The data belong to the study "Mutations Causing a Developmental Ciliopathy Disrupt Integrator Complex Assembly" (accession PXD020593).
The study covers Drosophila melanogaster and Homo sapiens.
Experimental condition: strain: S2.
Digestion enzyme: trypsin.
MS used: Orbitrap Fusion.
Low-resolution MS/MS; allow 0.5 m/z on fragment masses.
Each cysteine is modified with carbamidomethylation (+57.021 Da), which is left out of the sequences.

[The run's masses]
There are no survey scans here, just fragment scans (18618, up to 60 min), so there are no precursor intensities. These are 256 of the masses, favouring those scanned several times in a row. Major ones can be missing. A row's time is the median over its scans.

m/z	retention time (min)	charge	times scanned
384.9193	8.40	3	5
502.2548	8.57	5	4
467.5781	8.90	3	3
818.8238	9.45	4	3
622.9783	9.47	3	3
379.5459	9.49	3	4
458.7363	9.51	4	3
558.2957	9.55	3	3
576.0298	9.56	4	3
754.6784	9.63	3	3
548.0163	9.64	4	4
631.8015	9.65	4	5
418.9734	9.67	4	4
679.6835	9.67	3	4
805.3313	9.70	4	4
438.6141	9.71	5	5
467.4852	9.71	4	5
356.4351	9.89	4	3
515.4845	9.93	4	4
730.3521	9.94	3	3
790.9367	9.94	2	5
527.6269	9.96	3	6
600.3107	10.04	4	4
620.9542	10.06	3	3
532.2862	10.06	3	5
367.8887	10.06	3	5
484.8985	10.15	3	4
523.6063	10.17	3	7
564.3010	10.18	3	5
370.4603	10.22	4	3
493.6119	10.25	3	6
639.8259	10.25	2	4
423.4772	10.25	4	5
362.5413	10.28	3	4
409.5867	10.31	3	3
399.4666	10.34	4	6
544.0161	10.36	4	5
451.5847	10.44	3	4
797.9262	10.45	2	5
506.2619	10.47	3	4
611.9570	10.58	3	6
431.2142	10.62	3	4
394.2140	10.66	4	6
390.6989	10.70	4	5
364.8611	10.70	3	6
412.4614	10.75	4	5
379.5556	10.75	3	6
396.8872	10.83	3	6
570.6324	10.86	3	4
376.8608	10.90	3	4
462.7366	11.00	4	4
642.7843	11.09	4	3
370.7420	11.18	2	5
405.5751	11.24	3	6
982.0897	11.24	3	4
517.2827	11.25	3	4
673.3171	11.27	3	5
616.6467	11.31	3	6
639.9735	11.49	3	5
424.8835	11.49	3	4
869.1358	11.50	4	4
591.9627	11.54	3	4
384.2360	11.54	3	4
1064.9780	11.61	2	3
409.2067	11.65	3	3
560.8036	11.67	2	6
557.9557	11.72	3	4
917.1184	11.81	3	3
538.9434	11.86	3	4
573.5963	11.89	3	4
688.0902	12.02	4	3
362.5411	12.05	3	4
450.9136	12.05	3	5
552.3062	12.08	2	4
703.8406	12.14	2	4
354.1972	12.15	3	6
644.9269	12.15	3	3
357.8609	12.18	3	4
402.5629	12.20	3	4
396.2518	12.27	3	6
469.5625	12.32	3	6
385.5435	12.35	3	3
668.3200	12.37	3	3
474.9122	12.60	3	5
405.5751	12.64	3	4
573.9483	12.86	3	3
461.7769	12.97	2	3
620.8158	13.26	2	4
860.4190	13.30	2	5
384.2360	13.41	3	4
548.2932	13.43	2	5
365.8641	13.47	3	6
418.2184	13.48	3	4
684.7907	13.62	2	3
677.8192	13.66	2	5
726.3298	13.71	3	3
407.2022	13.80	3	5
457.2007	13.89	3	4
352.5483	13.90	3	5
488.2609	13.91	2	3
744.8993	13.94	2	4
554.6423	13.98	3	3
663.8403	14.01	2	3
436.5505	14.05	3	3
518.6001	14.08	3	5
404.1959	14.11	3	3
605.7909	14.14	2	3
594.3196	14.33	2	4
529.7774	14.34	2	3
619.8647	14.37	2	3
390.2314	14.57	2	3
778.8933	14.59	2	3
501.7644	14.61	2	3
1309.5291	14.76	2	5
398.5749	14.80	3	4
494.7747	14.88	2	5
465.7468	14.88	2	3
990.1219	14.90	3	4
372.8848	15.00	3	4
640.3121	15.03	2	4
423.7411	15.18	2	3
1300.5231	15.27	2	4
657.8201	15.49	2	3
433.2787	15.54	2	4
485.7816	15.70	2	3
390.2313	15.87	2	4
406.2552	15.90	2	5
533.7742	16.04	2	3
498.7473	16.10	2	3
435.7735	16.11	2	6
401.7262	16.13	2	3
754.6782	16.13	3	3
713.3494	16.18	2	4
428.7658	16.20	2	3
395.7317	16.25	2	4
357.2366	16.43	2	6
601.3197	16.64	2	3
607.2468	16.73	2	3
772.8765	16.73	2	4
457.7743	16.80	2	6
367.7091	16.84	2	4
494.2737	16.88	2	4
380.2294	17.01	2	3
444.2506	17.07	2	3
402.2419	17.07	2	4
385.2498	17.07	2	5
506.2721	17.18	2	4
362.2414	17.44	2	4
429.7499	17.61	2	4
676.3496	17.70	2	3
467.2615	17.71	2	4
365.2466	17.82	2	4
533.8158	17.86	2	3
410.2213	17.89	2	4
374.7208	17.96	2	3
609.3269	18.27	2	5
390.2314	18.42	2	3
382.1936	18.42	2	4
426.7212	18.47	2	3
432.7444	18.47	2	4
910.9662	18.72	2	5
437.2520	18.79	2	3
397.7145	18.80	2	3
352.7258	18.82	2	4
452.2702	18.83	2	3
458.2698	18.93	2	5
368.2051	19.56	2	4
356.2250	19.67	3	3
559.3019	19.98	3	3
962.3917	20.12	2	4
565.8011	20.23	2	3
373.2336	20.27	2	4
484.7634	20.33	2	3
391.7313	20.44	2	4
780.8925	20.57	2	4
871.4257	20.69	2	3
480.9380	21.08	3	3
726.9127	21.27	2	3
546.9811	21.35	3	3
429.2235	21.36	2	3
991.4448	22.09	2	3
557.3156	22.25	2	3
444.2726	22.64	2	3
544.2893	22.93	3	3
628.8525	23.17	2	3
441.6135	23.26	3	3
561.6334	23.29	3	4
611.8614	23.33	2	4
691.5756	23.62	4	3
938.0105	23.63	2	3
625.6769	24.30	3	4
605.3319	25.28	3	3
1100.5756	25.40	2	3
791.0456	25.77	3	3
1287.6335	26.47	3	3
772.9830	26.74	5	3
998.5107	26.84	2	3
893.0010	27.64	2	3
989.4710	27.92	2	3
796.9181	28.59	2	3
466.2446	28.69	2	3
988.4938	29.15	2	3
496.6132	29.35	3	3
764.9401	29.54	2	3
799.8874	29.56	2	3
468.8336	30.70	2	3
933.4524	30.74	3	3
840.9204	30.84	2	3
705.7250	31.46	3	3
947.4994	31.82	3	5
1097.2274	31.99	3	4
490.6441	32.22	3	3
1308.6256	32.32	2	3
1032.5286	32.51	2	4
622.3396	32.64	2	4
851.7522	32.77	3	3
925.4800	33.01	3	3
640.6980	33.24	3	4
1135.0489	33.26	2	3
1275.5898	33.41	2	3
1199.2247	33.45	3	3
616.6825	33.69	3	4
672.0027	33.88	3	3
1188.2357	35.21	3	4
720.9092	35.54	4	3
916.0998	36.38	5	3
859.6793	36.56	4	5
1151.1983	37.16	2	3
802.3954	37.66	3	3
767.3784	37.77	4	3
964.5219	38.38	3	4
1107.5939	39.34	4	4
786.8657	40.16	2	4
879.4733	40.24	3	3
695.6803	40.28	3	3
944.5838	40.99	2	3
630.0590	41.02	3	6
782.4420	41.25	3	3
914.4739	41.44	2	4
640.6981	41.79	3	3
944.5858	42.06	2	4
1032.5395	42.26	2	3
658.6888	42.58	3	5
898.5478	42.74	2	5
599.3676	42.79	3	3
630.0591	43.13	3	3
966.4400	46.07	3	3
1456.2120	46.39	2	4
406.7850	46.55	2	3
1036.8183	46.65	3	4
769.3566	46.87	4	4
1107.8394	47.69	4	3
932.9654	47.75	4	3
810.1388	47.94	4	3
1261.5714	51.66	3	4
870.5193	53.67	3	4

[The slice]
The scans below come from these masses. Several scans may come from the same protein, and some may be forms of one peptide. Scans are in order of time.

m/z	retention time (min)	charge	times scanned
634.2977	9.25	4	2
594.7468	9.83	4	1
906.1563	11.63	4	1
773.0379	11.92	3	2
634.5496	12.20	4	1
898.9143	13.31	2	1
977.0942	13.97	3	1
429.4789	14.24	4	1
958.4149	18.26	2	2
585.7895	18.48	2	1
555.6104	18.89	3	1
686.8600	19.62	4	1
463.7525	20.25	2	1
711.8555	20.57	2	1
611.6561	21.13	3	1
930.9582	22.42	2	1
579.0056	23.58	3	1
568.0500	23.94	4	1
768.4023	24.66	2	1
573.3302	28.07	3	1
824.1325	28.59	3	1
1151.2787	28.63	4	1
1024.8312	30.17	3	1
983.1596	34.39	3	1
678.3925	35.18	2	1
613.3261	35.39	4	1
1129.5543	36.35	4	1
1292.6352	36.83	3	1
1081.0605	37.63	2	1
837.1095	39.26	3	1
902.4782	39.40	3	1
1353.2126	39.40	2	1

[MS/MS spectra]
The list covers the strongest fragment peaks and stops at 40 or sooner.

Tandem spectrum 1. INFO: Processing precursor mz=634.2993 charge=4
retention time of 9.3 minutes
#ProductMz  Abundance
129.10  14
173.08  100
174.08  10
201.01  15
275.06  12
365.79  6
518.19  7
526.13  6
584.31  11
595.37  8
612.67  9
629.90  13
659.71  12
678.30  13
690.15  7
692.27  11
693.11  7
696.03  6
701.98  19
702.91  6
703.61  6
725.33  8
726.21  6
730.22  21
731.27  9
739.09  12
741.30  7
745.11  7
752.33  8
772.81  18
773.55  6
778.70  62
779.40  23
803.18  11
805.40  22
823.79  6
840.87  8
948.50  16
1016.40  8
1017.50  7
Assignments: 275.06 is y3, 518.19 is y5, 730.22 is y7, 365.79 is y7^2+, 1016.40 is y10, 692.27 is y13^2+, 805.40 is y15^2+, 840.87 is y16^2+, 948.50 is y18^2+, 678.30 is y19^3+, 701.98 is y20^3+, 745.11 is y21^3+, 778.70 is y22^3+, 201.01 is b2, 803.18 is b15^2+, 129.10 is y1-H2O, 173.08 is a2, 629.90 is p-H2O^4+, 731.27 is y7 isotope
Best match: SITEAHSQAPETHESAQPDKDAGK (99%)
Source protein: Protein slender lobes (sle, Q8INM3)

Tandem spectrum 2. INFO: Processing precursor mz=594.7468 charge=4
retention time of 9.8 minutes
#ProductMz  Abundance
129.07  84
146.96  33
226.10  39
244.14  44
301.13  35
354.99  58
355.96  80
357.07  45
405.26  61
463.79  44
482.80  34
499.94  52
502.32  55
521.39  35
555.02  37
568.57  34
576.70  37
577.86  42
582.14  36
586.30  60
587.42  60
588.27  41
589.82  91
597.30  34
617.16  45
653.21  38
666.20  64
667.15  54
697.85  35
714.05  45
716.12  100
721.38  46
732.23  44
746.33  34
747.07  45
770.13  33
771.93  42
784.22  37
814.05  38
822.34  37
Assignments: 146.96 is y1, 244.14 is y2, 586.30 is y10^2+, 666.20 is y11^2+, 732.23 is y12^2+, 129.07 is y1-H2O
Best match: VSREEDPTMCDEGNTHNCPK (90%)
Source protein: AT04824p (CG8292, Q8MZF5)

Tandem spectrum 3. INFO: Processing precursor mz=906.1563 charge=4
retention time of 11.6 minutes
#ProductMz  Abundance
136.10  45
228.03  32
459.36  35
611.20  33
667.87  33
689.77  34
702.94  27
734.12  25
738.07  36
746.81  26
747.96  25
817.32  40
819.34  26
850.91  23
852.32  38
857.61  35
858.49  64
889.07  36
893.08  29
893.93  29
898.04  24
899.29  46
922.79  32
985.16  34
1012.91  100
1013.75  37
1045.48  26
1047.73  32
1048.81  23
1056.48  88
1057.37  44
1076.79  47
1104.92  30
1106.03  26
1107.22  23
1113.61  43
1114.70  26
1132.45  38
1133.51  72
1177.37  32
Assignments: 459.36 is y4, 817.32 is y8, 1045.48 is y11, 1132.45 is y12, 702.94 is y15^2+, 1012.91 is y21^2+, 1056.48 is y22^2+, 1113.61 is y23^2+, 228.03 is b2, 734.12 is b7-NH3, 746.81 is b17-H2O^2+, 1104.92 is y23-NH3^2+ or y23-H2O^2+, 136.10 is Y immonium
Best match: QVGEHEAGGSGDGGGTNSGGNYNDSNASGGNSTAVAIKK (90%)
Source protein: Activator protein 4 (crp, Q9V406)

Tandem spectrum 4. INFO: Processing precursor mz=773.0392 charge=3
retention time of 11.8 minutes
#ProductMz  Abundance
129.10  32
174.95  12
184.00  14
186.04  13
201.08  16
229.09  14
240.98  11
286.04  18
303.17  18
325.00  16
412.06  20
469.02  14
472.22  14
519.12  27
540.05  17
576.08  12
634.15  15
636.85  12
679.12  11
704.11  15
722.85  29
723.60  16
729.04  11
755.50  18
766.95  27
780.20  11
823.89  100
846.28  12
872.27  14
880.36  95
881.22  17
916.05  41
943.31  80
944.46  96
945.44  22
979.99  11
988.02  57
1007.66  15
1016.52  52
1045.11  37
Assignments: 174.95 is y1, 303.17 is y2, 519.12 is y4, 634.15 is y5, 846.28 is y7, 472.22 is y8^2+, 636.85 is y12^2+, 722.85 is y14^2+, 780.20 is y15^2+, 823.89 is y16^2+, 880.36 is y17^2+, 916.05 is y18^2+, 944.46 is y19^2+, 988.02 is y20^2+, 1016.52 is y21^2+, 1045.11 is y22^2+, 229.09 is b4, 325.00 is b6-H2O, 412.06 is b7-H2O, 469.02 is b8-H2O, 540.05 is b9-H2O, 286.04 is b5 or y2-NH3, 943.31 is y8 or b23^2+, 1007.66 is b24^2+ or y21-H2O^2+, 766.95 is p-H2O^3+
Best match: GGGGGGSGALSDGDGSGKPLVDSEKR (99%)
Source protein: Activator protein 4 (crp, Q9V406)

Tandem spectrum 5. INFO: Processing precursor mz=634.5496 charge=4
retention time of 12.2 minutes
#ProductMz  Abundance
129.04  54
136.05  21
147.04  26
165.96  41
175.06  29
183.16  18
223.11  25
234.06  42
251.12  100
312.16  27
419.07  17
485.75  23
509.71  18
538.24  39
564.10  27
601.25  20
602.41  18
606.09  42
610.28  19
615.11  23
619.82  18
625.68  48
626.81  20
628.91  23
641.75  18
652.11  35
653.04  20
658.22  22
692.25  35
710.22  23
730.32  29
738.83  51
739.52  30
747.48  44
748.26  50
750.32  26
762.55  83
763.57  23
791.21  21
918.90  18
Assignments: 175.06 is y1, 312.16 is y2, 538.24 is y4, 652.11 is y5, 641.75 is y10^2+, 748.26 is y12^2+, 918.90 is y15^2+, 692.25 is y17^3+, 730.32 is y18^3+, 762.55 is y19^3+, 251.12 is b2, 628.91 is b16^3+, 223.11 is a2, 136.05 is Y immonium, 653.04 is y5 isotope
Best match: LHPLTHDQVPDNYDTHNPEHR (99%)
Source protein: Cyclin Y, isoform A (CycY, Q9VKF0)

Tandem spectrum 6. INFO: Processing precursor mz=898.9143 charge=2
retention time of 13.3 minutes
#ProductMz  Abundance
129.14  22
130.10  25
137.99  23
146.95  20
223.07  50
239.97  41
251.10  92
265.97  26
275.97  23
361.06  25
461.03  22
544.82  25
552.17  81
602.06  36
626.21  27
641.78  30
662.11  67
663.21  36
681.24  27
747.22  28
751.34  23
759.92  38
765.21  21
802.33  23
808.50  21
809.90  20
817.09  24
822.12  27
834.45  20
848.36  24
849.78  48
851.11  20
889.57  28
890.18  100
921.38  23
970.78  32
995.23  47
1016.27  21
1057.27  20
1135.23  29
Assignments: 146.95 is y1, 275.97 is y2, 461.03 is y4, 662.11 is y7, 848.36 is y9, 995.23 is y10, 681.24 is y13^2+, 251.10 is b2, 552.17 is b5, 802.33 is b7, 1135.23 is b10, 223.07 is a2, 921.38 is a8, 890.18 is p-H2O^2+, 663.21 is y7 isotope
Best match: HLEGDHLFADGSGGQEK (99%)
Source protein: Activator protein 4 (crp, Q9V406)

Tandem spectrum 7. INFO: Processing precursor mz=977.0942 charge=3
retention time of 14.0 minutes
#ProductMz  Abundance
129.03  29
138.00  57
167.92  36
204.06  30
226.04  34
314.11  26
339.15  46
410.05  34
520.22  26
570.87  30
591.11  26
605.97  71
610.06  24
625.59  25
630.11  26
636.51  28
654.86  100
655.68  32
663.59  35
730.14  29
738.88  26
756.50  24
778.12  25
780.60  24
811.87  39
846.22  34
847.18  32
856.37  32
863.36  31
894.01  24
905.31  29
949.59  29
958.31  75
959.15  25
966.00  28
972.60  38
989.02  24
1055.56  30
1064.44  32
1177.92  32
Assignments: 972.60 is b9, 129.03 is y1-H2O, 339.15 is b3-NH3
Best match: QINAAEDDDGPQGEQATGEGQDSAQQAAK (60%)
Source protein: Condensin complex subunit 2 (barr, P91663), if the peptide is right

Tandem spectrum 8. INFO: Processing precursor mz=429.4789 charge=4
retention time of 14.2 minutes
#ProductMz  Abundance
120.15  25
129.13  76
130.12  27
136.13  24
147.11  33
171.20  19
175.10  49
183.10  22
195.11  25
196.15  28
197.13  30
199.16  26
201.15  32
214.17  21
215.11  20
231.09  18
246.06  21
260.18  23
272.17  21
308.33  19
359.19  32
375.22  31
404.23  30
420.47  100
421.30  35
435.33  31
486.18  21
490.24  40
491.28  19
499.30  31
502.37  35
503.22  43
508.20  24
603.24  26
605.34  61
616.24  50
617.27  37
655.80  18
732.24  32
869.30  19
Assignments: 175.10 is y1, 272.17 is y2, 359.19 is y3, 490.24 is y4, 246.06 is y4^2+, 603.24 is y5, 732.24 is y6, 869.30 is y7, 435.33 is y7^2+, 499.30 is y8^2+, 605.34 is y10^2+, 655.80 is y11^2+, 502.37 is y13^3+, 183.10 is a2
Best match: IPPPTPDKHELMSPR (99%)
Source protein: Double parked, isoform A (dup, Q7JVY2)

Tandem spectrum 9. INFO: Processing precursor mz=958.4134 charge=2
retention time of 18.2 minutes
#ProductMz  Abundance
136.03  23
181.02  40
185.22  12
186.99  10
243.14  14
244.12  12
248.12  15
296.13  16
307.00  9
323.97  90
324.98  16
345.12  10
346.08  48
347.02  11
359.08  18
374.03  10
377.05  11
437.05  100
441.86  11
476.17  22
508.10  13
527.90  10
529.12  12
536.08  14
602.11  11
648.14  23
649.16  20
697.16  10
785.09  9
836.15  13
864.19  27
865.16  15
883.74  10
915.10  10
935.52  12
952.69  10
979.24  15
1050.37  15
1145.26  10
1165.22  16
Assignments: 248.12 is y2, 377.05 is y3, 476.17 is y4, 648.14 is y6, 864.19 is y8, 979.24 is y9, 1050.37 is y10, 1165.22 is y11, 323.97 is b2, 437.05 is b3, 536.08 is b4, 359.08 is y3-H2O, 508.10 is a4, 865.16 is y8 isotope
Best match: YCLVSQDADTDGDVETK (99%)
Source protein: Kinesin-like protein (pav, Q8SXT9)

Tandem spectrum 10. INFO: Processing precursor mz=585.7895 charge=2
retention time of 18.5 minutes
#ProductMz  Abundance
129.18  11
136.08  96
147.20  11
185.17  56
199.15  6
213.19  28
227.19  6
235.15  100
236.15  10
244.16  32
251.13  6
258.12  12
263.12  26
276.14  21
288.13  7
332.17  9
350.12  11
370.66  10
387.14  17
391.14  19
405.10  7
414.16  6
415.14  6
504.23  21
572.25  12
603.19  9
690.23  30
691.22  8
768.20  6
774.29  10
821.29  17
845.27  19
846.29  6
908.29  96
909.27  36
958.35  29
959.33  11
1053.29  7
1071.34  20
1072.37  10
Assignments: 147.20 is y1, 276.14 is y2, 391.14 is y3, 504.23 is y4, 603.19 is y5, 690.23 is y6, 821.29 is y7, 908.29 is y8, 1071.34 is y9, 263.12 is b2, 350.12 is b3, 129.18 is y1-H2O, 258.12 is y2-H2O, 1053.29 is y9-H2O, 332.17 is b3-H2O, 235.15 is a2, 136.08 is Y immonium, 691.22 is y6 isotope, 909.27 is y8 isotope, 1072.37 is y9 isotope
Best match: VYSMSVIDEK (99%)
Source protein: Mitotic checkpoint control protein (Bub3, O76523)

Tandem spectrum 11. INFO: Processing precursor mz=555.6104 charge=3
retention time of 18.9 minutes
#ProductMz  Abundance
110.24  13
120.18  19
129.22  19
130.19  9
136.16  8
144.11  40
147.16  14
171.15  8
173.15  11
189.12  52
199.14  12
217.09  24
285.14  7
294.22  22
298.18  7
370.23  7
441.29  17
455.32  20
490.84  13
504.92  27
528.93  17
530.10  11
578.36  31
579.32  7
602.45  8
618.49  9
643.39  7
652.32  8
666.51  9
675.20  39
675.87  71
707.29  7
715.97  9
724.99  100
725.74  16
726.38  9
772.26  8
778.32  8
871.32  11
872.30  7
Assignments: 147.16 is y1, 294.22 is y2, 441.29 is y3, 578.36 is y4, 707.29 is y5, 778.32 is y6, 618.49 is y10^2+, 675.20 is y11^2+, 724.99 is y12^2+, 217.09 is b2, 129.22 is y1-H2O, 666.51 is y11-H2O^2+, 715.97 is y12-H2O^2+, 199.14 is b2-H2O, 298.18 is b3-H2O, 189.12 is a2, 110.24 is H immonium, 120.18 is F immonium, 579.32 is y4 isotope
Best match: DTVNRPGFAEHFFK (99%)
Source protein: Ferritin heavy chain (Fer1HCH, Q7KRU8)

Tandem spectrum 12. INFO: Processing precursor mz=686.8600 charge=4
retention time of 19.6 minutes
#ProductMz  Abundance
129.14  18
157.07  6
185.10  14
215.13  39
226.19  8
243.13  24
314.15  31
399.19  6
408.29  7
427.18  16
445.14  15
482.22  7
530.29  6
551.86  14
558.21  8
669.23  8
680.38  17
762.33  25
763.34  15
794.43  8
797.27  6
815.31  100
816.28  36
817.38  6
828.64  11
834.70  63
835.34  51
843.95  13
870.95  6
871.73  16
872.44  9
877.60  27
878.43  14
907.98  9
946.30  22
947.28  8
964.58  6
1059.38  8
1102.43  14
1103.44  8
Assignments: 215.13 is b2, 427.18 is b4, 815.31 is b8, 408.29 is b8^2+, 907.98 is b19^2+, 964.58 is b20^2+, 226.19 is y2-H2O, 797.27 is b8-H2O, 551.86 is y12^2+ or b11^2+, 1102.43 is b11 or y12, 816.28 is b8 isotope
Best match: TLPDITSSTVSSTLAAPGN(+0.98)LISAGSTGPK (85%)
Source protein: Taiman, isoform G (tai, M9ND53)

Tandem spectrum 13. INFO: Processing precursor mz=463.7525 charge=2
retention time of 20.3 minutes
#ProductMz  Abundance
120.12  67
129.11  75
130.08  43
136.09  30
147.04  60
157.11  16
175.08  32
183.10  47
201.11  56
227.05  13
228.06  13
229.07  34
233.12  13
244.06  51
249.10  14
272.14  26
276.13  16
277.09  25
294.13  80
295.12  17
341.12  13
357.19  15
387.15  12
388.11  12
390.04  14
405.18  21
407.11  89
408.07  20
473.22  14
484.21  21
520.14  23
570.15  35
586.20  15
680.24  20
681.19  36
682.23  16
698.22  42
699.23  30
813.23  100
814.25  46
Assignments: 147.04 is y1, 294.13 is y2, 407.11 is y3, 570.15 is y4, 698.22 is y5, 813.23 is y6, 229.07 is b2, 357.19 is b3, 520.14 is b4, 129.11 is y1-H2O, 276.13 is y2-H2O, 277.09 is y2-NH3, 390.04 is y3-NH3, 201.11 is a2, 120.12 is F immonium, 136.09 is Y immonium, 408.07 is y3 isotope, 814.25 is y6 isotope
Best match: LDQYLFK (90%)

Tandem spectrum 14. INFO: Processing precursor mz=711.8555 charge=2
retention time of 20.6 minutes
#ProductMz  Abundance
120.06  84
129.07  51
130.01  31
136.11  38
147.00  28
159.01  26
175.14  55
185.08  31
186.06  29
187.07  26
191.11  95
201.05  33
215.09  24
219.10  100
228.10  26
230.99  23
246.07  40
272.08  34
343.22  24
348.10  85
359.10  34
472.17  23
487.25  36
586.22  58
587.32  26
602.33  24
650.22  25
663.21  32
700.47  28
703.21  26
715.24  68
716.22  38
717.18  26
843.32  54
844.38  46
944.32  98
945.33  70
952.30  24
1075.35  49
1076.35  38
Assignments: 175.14 is y1, 246.07 is y2, 359.10 is y3, 487.25 is y4, 586.22 is y5, 715.24 is y6, 843.32 is y7, 944.32 is y8, 1075.35 is y9, 219.10 is b2, 348.10 is b3, 228.10 is y2-H2O, 201.05 is b2-H2O, 191.11 is a2, 587.32 is y5 isotope, 716.22 is y6 isotope, 945.33 is y8 isotope, 1076.35 is y9 isotope
Best match: FAEMTQEVQIAR (99%)
Source protein: Kinesin-like protein (pav, Q8SXT9)

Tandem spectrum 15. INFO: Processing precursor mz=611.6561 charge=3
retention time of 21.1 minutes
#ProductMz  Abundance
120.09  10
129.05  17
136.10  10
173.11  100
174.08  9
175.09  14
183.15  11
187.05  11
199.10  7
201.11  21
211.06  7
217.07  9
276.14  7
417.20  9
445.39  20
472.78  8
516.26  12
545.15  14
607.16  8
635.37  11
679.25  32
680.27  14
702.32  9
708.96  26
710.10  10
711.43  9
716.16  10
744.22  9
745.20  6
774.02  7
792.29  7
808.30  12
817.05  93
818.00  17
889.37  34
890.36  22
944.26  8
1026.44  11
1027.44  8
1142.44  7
Assignments: 175.09 is y1, 417.20 is y3, 516.26 is y4, 679.25 is y5, 792.29 is y6, 889.37 is y7, 445.39 is y7^2+, 1026.44 is y8, 635.37 is y10^2+, 817.05 is y13^2+, 545.15 is y13^3+, 201.11 is b2, 944.26 is b8, 173.11 is a2, 708.96 is y11^2+ or b12^2+, 808.30 is y13-NH3^2+ or y13-H2O^2+, 120.09 is F immonium, 136.10 is Y immonium, 680.27 is y5 isotope, 890.36 is y7 isotope, 1027.44 is y8 isotope
Best match: SISEFKDHPLYVLER (99%)
Source protein: DNA repair protein complementing XP-C cells homolog (Xpc, Q24595)

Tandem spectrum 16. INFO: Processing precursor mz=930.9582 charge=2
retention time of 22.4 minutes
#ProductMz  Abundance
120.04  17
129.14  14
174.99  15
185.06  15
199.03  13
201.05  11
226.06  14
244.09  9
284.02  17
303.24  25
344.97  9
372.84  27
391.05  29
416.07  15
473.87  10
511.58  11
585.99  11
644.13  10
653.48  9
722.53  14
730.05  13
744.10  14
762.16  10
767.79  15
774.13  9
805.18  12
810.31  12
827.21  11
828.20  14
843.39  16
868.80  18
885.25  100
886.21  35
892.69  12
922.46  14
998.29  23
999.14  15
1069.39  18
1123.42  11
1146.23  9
Assignments: 174.99 is y1, 416.07 is y3, 885.25 is y7, 998.29 is y8, 1069.39 is y9, 244.09 is b2, 391.05 is b3, 226.06 is b2-H2O, 774.13 is b7-H2O, 585.99 is y10^2+ or b5-H2O, 120.04 is F immonium, 886.21 is y7 isotope, 999.14 is y8 isotope
Best match: ENFVNSTALPQEDLQR (99%)
Source protein: Protein male-specific lethal-3 (msl-3, P50536)

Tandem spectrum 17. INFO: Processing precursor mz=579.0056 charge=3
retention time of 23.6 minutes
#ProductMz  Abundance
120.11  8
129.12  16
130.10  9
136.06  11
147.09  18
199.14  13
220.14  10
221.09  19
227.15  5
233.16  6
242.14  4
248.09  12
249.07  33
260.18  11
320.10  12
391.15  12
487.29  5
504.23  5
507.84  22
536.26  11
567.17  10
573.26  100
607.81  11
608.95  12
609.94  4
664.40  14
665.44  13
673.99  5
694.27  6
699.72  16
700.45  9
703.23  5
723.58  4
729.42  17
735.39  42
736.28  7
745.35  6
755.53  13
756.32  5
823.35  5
Assignments: 147.09 is y1, 260.18 is y2, 745.35 is y6, 507.84 is y8^2+, 607.81 is y10^2+, 664.40 is y11^2+, 735.39 is y13^2+, 129.12 is y1-H2O, 242.14 is y2-H2O, 248.09 is b2-H2O, 249.07 is b2-NH3, 320.10 is b3-NH3, 391.15 is b4-NH3, 504.23 is b5-NH3, 608.95 is b11-H2O^2+, 729.42 is b13-H2O^2+, 573.26 is p-H2O^3+, 120.11 is F immonium
Best match: QHAALAELRPFLQLK (99%)
Source protein: Activator protein 4 (crp, Q9V406)

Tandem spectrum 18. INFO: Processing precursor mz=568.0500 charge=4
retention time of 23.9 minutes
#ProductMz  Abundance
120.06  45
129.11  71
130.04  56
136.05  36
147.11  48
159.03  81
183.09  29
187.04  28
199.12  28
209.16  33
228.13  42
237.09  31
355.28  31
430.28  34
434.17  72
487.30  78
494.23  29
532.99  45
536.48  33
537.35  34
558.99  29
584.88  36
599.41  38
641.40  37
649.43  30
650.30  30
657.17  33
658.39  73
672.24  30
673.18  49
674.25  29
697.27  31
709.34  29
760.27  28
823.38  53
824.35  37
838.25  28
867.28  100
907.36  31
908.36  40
Assignments: 147.11 is y1, 709.34 is y6, 823.38 is y8, 599.41 is y11^2+, 237.09 is b2, 494.23 is b4, 430.28 is b7^2+, 487.30 is b8^2+, 658.39 is b11^2+, 129.11 is y1-H2O, 228.13 is y2-H2O, 209.16 is a2, 159.03 is W immonium
Best match: HVWAHLDNVWGMGGPLRPVK (90%)
Source protein: Programmed cell death protein 4 (Pdcd4, Q9VY91)

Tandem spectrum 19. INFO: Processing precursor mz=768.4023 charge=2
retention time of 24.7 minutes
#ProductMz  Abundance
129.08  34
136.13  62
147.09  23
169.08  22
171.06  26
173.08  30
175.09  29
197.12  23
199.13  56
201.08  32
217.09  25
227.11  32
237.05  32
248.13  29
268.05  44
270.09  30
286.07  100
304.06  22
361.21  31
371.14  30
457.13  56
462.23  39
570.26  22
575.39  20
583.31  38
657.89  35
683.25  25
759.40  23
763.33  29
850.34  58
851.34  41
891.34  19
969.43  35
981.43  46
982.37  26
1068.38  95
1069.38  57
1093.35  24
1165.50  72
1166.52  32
Assignments: 147.09 is y1, 361.21 is y3, 891.34 is y8, 1093.35 is y10, 227.11 is b2, 129.08 is y1-H2O, 199.13 is a2, 286.07 is a3, 759.40 is p-H2O^2+
Best match: LLSESDSLMQATLK (70%)
Source protein: DNA repair protein complementing XP-C cells homolog (Xpc, Q24595), if the peptide is right

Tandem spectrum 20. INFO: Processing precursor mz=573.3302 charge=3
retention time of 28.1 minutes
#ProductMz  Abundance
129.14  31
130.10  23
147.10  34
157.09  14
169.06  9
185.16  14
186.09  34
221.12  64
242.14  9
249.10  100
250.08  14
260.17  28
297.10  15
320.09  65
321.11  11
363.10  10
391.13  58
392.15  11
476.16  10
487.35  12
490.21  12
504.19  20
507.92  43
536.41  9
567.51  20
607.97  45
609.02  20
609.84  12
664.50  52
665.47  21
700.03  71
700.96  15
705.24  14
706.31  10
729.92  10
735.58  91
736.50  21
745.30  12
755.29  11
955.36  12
Compared with scan 17, the neutral mass is about 17.03 Da lighter. Recurring here: that scan's y1, y2, y6, y8^2+, y10^2+, y11^2+ and y13^2+.
Assignments: 147.10 is y1, 260.17 is y2, 745.30 is y6, 507.92 is y8^2+, 607.97 is y10^2+, 664.50 is y11^2+, 700.03 is y12^2+, 735.58 is y13^2+, 249.10 is b2, 320.09 is b3, 391.13 is b4, 504.19 is b5, 487.35 is b9^2+, 729.92 is b13^2+, 129.14 is y1-H2O, 242.14 is y2-H2O, 221.12 is a2, 567.51 is p-H2O^3+, 392.15 is b4 isotope
Best match: (-17.03)-QHAALAELRPFLQLK (99%)
Source protein: Activator protein 4 (crp, Q9V406)

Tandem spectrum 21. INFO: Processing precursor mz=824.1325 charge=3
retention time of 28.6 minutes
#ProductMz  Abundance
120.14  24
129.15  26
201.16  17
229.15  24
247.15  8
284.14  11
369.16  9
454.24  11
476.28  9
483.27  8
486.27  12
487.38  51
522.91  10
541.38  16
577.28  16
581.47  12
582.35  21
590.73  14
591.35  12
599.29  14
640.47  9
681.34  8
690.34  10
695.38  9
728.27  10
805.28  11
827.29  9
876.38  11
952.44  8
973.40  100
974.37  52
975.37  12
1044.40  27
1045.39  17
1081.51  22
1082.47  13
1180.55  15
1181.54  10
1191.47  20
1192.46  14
Assignments: 476.28 is y4, 577.28 is y5, 690.34 is y6, 486.27 is b5, 599.29 is b6, 1081.51 is b11, 541.38 is b11^2+, 1180.55 is b12, 590.73 is b12^2+, 640.47 is b13^2+, 129.15 is y1-H2O, 369.16 is b4-H2O, 201.16 is a2, 229.15 is b2 or y2-NH3, 695.38 is y13^2+ or y20^3+, 120.14 is F immonium, 1082.47 is b11 isotope, 1181.54 is b12 isotope
Best match: VETGVLKPGTVVVFAPANITTEVK picked at isotope +1 (90%)
Source protein: Elongation factor 1-alpha 1 (eEF1alpha1, P08736)

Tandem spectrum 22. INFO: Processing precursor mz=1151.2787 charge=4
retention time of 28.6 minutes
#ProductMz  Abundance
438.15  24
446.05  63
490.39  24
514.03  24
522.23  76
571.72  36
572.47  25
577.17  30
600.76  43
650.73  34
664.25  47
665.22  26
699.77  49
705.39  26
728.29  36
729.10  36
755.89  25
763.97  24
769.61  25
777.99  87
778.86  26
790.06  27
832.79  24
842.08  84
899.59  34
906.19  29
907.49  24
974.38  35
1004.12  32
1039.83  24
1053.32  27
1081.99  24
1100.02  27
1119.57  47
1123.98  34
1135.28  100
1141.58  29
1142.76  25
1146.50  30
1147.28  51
Assignments: -
Best match: no confident match

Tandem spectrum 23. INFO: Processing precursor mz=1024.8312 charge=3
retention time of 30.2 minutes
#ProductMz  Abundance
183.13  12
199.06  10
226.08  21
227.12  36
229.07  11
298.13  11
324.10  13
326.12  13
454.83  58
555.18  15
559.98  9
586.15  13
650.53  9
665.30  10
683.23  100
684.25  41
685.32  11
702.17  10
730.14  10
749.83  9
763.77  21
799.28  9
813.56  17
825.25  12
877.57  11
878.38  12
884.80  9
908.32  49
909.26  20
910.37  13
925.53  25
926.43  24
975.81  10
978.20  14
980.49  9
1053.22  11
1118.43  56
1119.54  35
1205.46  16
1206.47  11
Assignments: 586.15 is y5, 683.23 is y6, 908.32 is y8, 454.83 is y8^2+, 1118.43 is y10, 1205.46 is y11, 324.10 is b2, 1053.22 is b8, 650.53 is b10^2+, 763.77 is b12^2+, 813.56 is b13^2+, 978.20 is b16^2+, 665.30 is y6-H2O, 684.25 is y6 isotope, 909.26 is y8 isotope, 1119.54 is y10 isotope, 1206.47 is y11 isotope
Best match: WHPQFDLESCPEVELSPLPQPPNVEK (90%)
Source protein: Double parked, isoform A (dup, Q7JVY2)

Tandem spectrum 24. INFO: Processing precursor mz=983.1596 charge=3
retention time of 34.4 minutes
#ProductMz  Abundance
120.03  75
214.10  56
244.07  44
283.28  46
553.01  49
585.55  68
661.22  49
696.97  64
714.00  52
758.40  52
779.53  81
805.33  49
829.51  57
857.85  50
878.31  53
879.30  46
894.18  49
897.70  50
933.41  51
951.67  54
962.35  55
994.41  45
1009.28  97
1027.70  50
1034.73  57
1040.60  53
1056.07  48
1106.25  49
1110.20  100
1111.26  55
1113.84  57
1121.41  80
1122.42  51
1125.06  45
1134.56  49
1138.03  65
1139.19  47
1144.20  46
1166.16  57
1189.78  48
Assignments: -
Best match: unidentified

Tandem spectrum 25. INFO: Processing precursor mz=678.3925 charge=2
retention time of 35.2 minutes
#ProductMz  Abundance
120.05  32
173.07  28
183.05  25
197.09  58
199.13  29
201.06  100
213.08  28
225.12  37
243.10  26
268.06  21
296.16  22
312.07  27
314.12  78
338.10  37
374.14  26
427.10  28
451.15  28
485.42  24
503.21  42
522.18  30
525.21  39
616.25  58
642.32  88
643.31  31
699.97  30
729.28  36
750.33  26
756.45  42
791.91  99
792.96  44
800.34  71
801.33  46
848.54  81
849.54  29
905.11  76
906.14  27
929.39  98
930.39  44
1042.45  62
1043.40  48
Assignments: 374.14 is y3, 503.21 is y4, 616.25 is y5, 729.28 is y6, 800.34 is y7, 929.39 is y8, 1042.45 is y9, 522.18 is y9^2+, 201.06 is b2, 314.12 is b3, 427.10 is b4, 183.05 is b2-H2O, 296.16 is b3-H2O, 173.07 is a2, 801.33 is y7 isotope, 930.39 is y8 isotope, 1043.40 is y9 isotope
Best match: EAILEALLEQVK (99%)
Source protein: DNA repair protein complementing XP-C cells homolog (Xpc, Q24595)

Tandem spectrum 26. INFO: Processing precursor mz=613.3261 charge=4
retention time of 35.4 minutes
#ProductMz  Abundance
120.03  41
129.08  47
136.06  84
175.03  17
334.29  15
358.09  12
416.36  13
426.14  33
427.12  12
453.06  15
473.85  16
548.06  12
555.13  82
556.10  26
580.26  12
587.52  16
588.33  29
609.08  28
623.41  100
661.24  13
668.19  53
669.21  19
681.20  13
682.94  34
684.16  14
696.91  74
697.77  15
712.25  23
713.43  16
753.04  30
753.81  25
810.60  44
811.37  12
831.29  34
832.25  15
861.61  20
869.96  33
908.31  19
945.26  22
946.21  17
Assignments: 175.03 is y1, 426.14 is y3, 555.13 is y4, 668.19 is y5, 831.29 is y6, 945.26 is y7, 548.06 is y13^3+, 869.96 is y14^2+, 580.26 is y14^3+, 712.25 is b6, 473.85 is b8^2+, 587.52 is b10^2+, 623.41 is b11^2+, 696.91 is b12^2+, 810.60 is b14^2+, 753.04 is y12^2+ or b13^2+, 609.08 is p-H2O^4+, 120.03 is F immonium, 136.06 is Y immonium, 427.12 is y3 isotope, 556.10 is y4 isotope, 669.21 is y5 isotope, 832.25 is y6 isotope, 946.21 is y7 isotope
Best match: KLEDLLPHLDAFINYLENHR (99%)
Source protein: Protein male-specific lethal-3 (msl-3, P50536)

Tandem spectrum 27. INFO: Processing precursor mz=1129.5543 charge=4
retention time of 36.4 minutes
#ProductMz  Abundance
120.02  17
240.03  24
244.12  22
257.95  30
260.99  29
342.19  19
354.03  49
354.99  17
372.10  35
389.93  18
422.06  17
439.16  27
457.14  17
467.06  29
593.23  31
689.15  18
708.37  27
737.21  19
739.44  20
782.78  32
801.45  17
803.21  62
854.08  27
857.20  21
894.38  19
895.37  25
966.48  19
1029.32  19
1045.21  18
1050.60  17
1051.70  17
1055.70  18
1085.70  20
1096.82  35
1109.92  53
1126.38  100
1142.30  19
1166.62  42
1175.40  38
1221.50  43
Assignments: 593.23 is y5, 708.37 is y6, 894.38 is y7, 1221.50 is y10, 1166.62 is y32^3+, 257.95 is b2, 372.10 is b3, 240.03 is b2-H2O, 354.03 is b3-H2O, 467.06 is b4-H2O, 457.14 is a4, 120.02 is F immonium
Best match: EQNIEQIYPVNALSFHNVYQTFATGGSDGIVN(+0.98)IWDGFNKK (15%); alternatively EQNIEQIYPVNALSFHN(+0.98)VYQTFATGGSDGIVNIWDGFNKK (15%); alternatively EQNIEQIYPVN(+0.98)ALSFHNVYQTFATGGSDGIVNIWDGFNKK (10%); alternatively EQNIEQIYPVNALSFHNVYQTFATGGSDGIVNIWDGFNKK picked at isotope +1 (10%)
Source protein: Mitotic checkpoint control protein (Bub3, O76523), if the peptide is right

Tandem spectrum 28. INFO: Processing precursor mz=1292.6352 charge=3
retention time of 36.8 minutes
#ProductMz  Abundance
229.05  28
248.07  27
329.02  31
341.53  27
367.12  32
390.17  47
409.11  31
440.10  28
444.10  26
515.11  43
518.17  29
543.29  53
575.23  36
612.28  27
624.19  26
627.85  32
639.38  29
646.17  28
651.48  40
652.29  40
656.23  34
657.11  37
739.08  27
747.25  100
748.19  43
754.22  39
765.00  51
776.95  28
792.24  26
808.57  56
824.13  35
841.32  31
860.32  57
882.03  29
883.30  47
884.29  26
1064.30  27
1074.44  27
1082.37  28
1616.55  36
Assignments: 248.07 is y2, 390.17 is y4, 518.17 is y6, 575.23 is y7, 646.17 is y8, 747.25 is y9, 860.32 is y10, 1074.44 is y12, 652.29 is y14^2+, 765.00 is y16^2+, 808.57 is y17^2+, 444.10 is b4, 543.29 is b5, 656.23 is b6, 883.30 is b8, 1082.37 is b10, 748.19 is y9 isotope, 884.29 is b8 isotope
Best match: LTDNVINIQAISDSSDEGLGSMSPEPMTLLTAGGAAATK (90%)
Source protein: Activator protein 4 (crp, Q9V406)

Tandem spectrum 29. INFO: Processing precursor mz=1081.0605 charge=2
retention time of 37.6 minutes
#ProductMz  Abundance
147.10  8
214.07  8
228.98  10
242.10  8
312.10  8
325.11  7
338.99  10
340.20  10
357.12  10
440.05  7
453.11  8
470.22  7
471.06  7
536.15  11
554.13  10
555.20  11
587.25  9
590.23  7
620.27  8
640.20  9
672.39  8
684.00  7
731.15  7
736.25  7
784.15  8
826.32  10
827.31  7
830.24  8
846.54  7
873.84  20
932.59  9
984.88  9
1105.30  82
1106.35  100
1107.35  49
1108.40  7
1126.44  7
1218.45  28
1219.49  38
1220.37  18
Assignments: 620.27 is y5, 1105.30 is y10, 1218.45 is y11, 846.54 is y15^2+, 242.10 is b2, 357.12 is b3, 470.22 is b4, 731.15 is b6, 338.99 is b3-H2O, 340.20 is b3-NH3, 453.11 is b4-NH3, 554.13 is b5-NH3, 826.32 is b7-H2O, 214.07 is a2
Best match: QLDLTCLVLPAGMEQGFLR (90%)
Source protein: Programmed cell death protein 4 (Pdcd4, Q9VY91)

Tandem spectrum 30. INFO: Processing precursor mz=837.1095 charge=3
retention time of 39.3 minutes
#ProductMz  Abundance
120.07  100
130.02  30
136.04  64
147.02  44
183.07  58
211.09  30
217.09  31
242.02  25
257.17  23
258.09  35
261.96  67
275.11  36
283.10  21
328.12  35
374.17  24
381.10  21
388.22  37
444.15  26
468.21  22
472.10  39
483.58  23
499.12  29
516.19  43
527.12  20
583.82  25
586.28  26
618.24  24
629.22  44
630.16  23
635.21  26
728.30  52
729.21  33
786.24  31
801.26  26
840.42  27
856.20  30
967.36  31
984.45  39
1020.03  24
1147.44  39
Assignments: 147.02 is y1, 275.11 is y2, 388.22 is y3, 516.19 is y4, 629.22 is y5, 728.30 is y6, 856.20 is y7, 984.45 is y8, 1147.44 is y9, 1020.03 is y17^2+, 261.96 is b2, 472.10 is b4, 635.21 is b5, 499.12 is y4-NH3, 618.24 is b5-NH3, 444.15 is a4, 120.07 is F immonium, 136.04 is Y immonium, 630.16 is y5 isotope
Best match: FNPIYPDPASLFYQQVLQLQK (99%)
Source protein: Hematopoietically expressed homeobox (HHEX, Q9VDF0)

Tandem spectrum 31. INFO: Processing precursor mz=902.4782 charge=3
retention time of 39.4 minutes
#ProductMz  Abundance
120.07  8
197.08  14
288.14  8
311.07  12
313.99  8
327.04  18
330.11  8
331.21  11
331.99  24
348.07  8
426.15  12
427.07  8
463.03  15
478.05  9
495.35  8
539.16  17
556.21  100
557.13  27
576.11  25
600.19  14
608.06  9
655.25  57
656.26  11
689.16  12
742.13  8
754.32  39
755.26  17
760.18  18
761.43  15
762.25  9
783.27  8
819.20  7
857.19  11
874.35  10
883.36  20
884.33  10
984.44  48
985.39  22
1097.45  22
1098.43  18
Assignments: 288.14 is y2, 556.21 is y5, 655.25 is y6, 754.32 is y7, 883.36 is y8, 984.44 is y9, 1097.45 is y10, 331.99 is b3, 463.03 is b4, 576.11 is b5, 689.16 is b6, 760.18 is b7, 874.35 is b8, 539.16 is y5-NH3, 313.99 is b3-H2O, 742.13 is b7-H2O, 857.19 is b8-NH3, 557.13 is y5 isotope, 884.33 is y8 isotope, 985.39 is y9 isotope, 1098.43 is y10 isotope
Best match: DTDMILANPVLPNDVLTEVVPGNIR (99%)
Source protein: General transcription and DNA repair factor IIH helicase subunit XPD (Xpd-RA, D3DMG9)

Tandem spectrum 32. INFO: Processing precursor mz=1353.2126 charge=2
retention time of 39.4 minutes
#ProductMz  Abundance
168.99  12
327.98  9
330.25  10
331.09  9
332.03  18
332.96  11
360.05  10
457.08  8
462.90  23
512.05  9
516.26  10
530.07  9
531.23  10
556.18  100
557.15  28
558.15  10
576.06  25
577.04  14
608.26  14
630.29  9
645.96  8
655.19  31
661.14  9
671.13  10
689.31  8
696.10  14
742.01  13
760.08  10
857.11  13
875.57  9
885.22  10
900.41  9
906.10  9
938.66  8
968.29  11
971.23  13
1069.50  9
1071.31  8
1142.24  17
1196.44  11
The same neutral mass as scan 31, at another charge and at about the same time. Shared peaks include that scan's b3, b4, b5, b6, b7, y5 and y6.
Assignments: 556.18 is y5, 655.19 is y6, 1196.44 is y11, 332.03 is b3, 462.90 is b4, 576.06 is b5, 689.31 is b6, 760.08 is b7, 971.23 is b9, 671.13 is b6-H2O, 742.01 is b7-H2O, 857.11 is b8-NH3, 661.14 is a6, 557.15 is y5 isotope
Best match: DTDMILANPVLPNDVLTEVVPGNIR (90%)
Source protein: General transcription and DNA repair factor IIH helicase subunit XPD (Xpd-RA, D3DMG9)

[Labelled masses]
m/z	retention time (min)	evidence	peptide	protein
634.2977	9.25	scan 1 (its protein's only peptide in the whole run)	SITEAHSQAPETHESAQPDKDAGK	sle (rests on one peptide)
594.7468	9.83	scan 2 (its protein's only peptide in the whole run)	VSREEDPTMCDEGNTHNCPK	AT04824p (Q8MZF5) (rests on one peptide)
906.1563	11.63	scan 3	QVGEHEAGGSGDGGGTNSGGNYNDSNASGGNSTAVAIKK	crp
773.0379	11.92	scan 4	GGGGGGSGALSDGDGSGKPLVDSEKR	crp
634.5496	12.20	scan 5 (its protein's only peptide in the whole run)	LHPLTHDQVPDNYDTHNPEHR	CycY (rests on one peptide)
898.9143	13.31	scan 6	HLEGDHLFADGSGGQEK	crp
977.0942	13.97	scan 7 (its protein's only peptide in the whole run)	QINAAEDDDGPQGEQATGEGQDSAQQAAK (uncertain)	barr, if the peptide is right (rests on one peptide)
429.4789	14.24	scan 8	IPPPTPDKHELMSPR	dup
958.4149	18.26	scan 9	YCLVSQDADTDGDVETK	pav
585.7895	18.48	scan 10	VYSMSVIDEK	Bub3
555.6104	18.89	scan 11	DTVNRPGFAEHFFK	Fer1HCH
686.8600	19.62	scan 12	TLPDITSSTVSSTLAAPGN(+0.98)LISAGSTGPK	tai
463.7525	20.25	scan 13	LDQYLFK	-
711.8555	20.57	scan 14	FAEMTQEVQIAR	pav
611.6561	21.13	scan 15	SISEFKDHPLYVLER	Xpc
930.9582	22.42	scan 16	ENFVNSTALPQEDLQR	msl-3
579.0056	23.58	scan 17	QHAALAELRPFLQLK	crp
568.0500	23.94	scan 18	HVWAHLDNVWGMGGPLRPVK	Pdcd4
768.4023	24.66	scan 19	LLSESDSLMQATLK (uncertain)	Xpc, if the peptide is right
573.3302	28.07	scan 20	(-17.03)-QHAALAELRPFLQLK	crp
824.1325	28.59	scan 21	VETGVLKPGTVVVFAPANITTEVK picked at isotope +1	eEF1alpha1
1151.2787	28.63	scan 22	unassigned	-
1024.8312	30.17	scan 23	WHPQFDLESCPEVELSPLPQPPNVEK	dup
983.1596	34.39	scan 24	unassigned	-
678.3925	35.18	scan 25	EAILEALLEQVK	Xpc
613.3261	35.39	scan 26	KLEDLLPHLDAFINYLENHR	msl-3
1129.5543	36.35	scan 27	EQNIEQIYPVNALSFHNVYQTFATGGSDGIVN(+0.98)IWDGFNKK (only a guess)	Bub3, if the peptide is right
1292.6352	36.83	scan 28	LTDNVINIQAISDSSDEGLGSMSPEPMTLLTAGGAAATK	crp
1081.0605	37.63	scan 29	QLDLTCLVLPAGMEQGFLR	Pdcd4
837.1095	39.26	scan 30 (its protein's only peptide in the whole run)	FNPIYPDPASLFYQQVLQLQK	HHEX (rests on one peptide)
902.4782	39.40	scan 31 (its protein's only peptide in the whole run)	DTDMILANPVLPNDVLTEVVPGNIR	Xpd-RA (rests on one peptide)
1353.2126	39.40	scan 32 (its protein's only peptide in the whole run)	DTDMILANPVLPNDVLTEVVPGNIR	Xpd-RA (rests on one peptide)

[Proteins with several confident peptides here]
- Scans 3, 4, 6, 17, 20 and 28: 5 peptides of Activator protein 4 (crp, Q9V406). These scans cover residues 70-95, 164-202, 205-243, 466-482 and 523-537 of its 631 residues.
- Scans 8 and 23: 2 peptides of Double parked, isoform A (dup, Q7JVY2). These scans cover residues 260-274 and 482-507 of its 743 residues.
- Scans 9 and 14: 2 peptides of Kinesin-like protein (pav, Q8SXT9). These scans cover residues 445-456 and 792-808 of its 887 residues.
- Scans 15 and 25: 2 peptides of DNA repair protein complementing XP-C cells homolog (Xpc, Q24595). These scans cover residues 461-472 and 1067-1081 of its 1293 residues. Scan 19 may belong here too.
- Scans 16 and 26: 2 peptides of Protein male-specific lethal-3 (msl-3, P50536). These scans cover residues 461-480 and 486-501 of its 512 residues.
- Scans 18 and 29: 2 peptides of Programmed cell death protein 4 (Pdcd4, Q9VY91). These scans cover residues 342-361 and 425-443 of its 509 residues.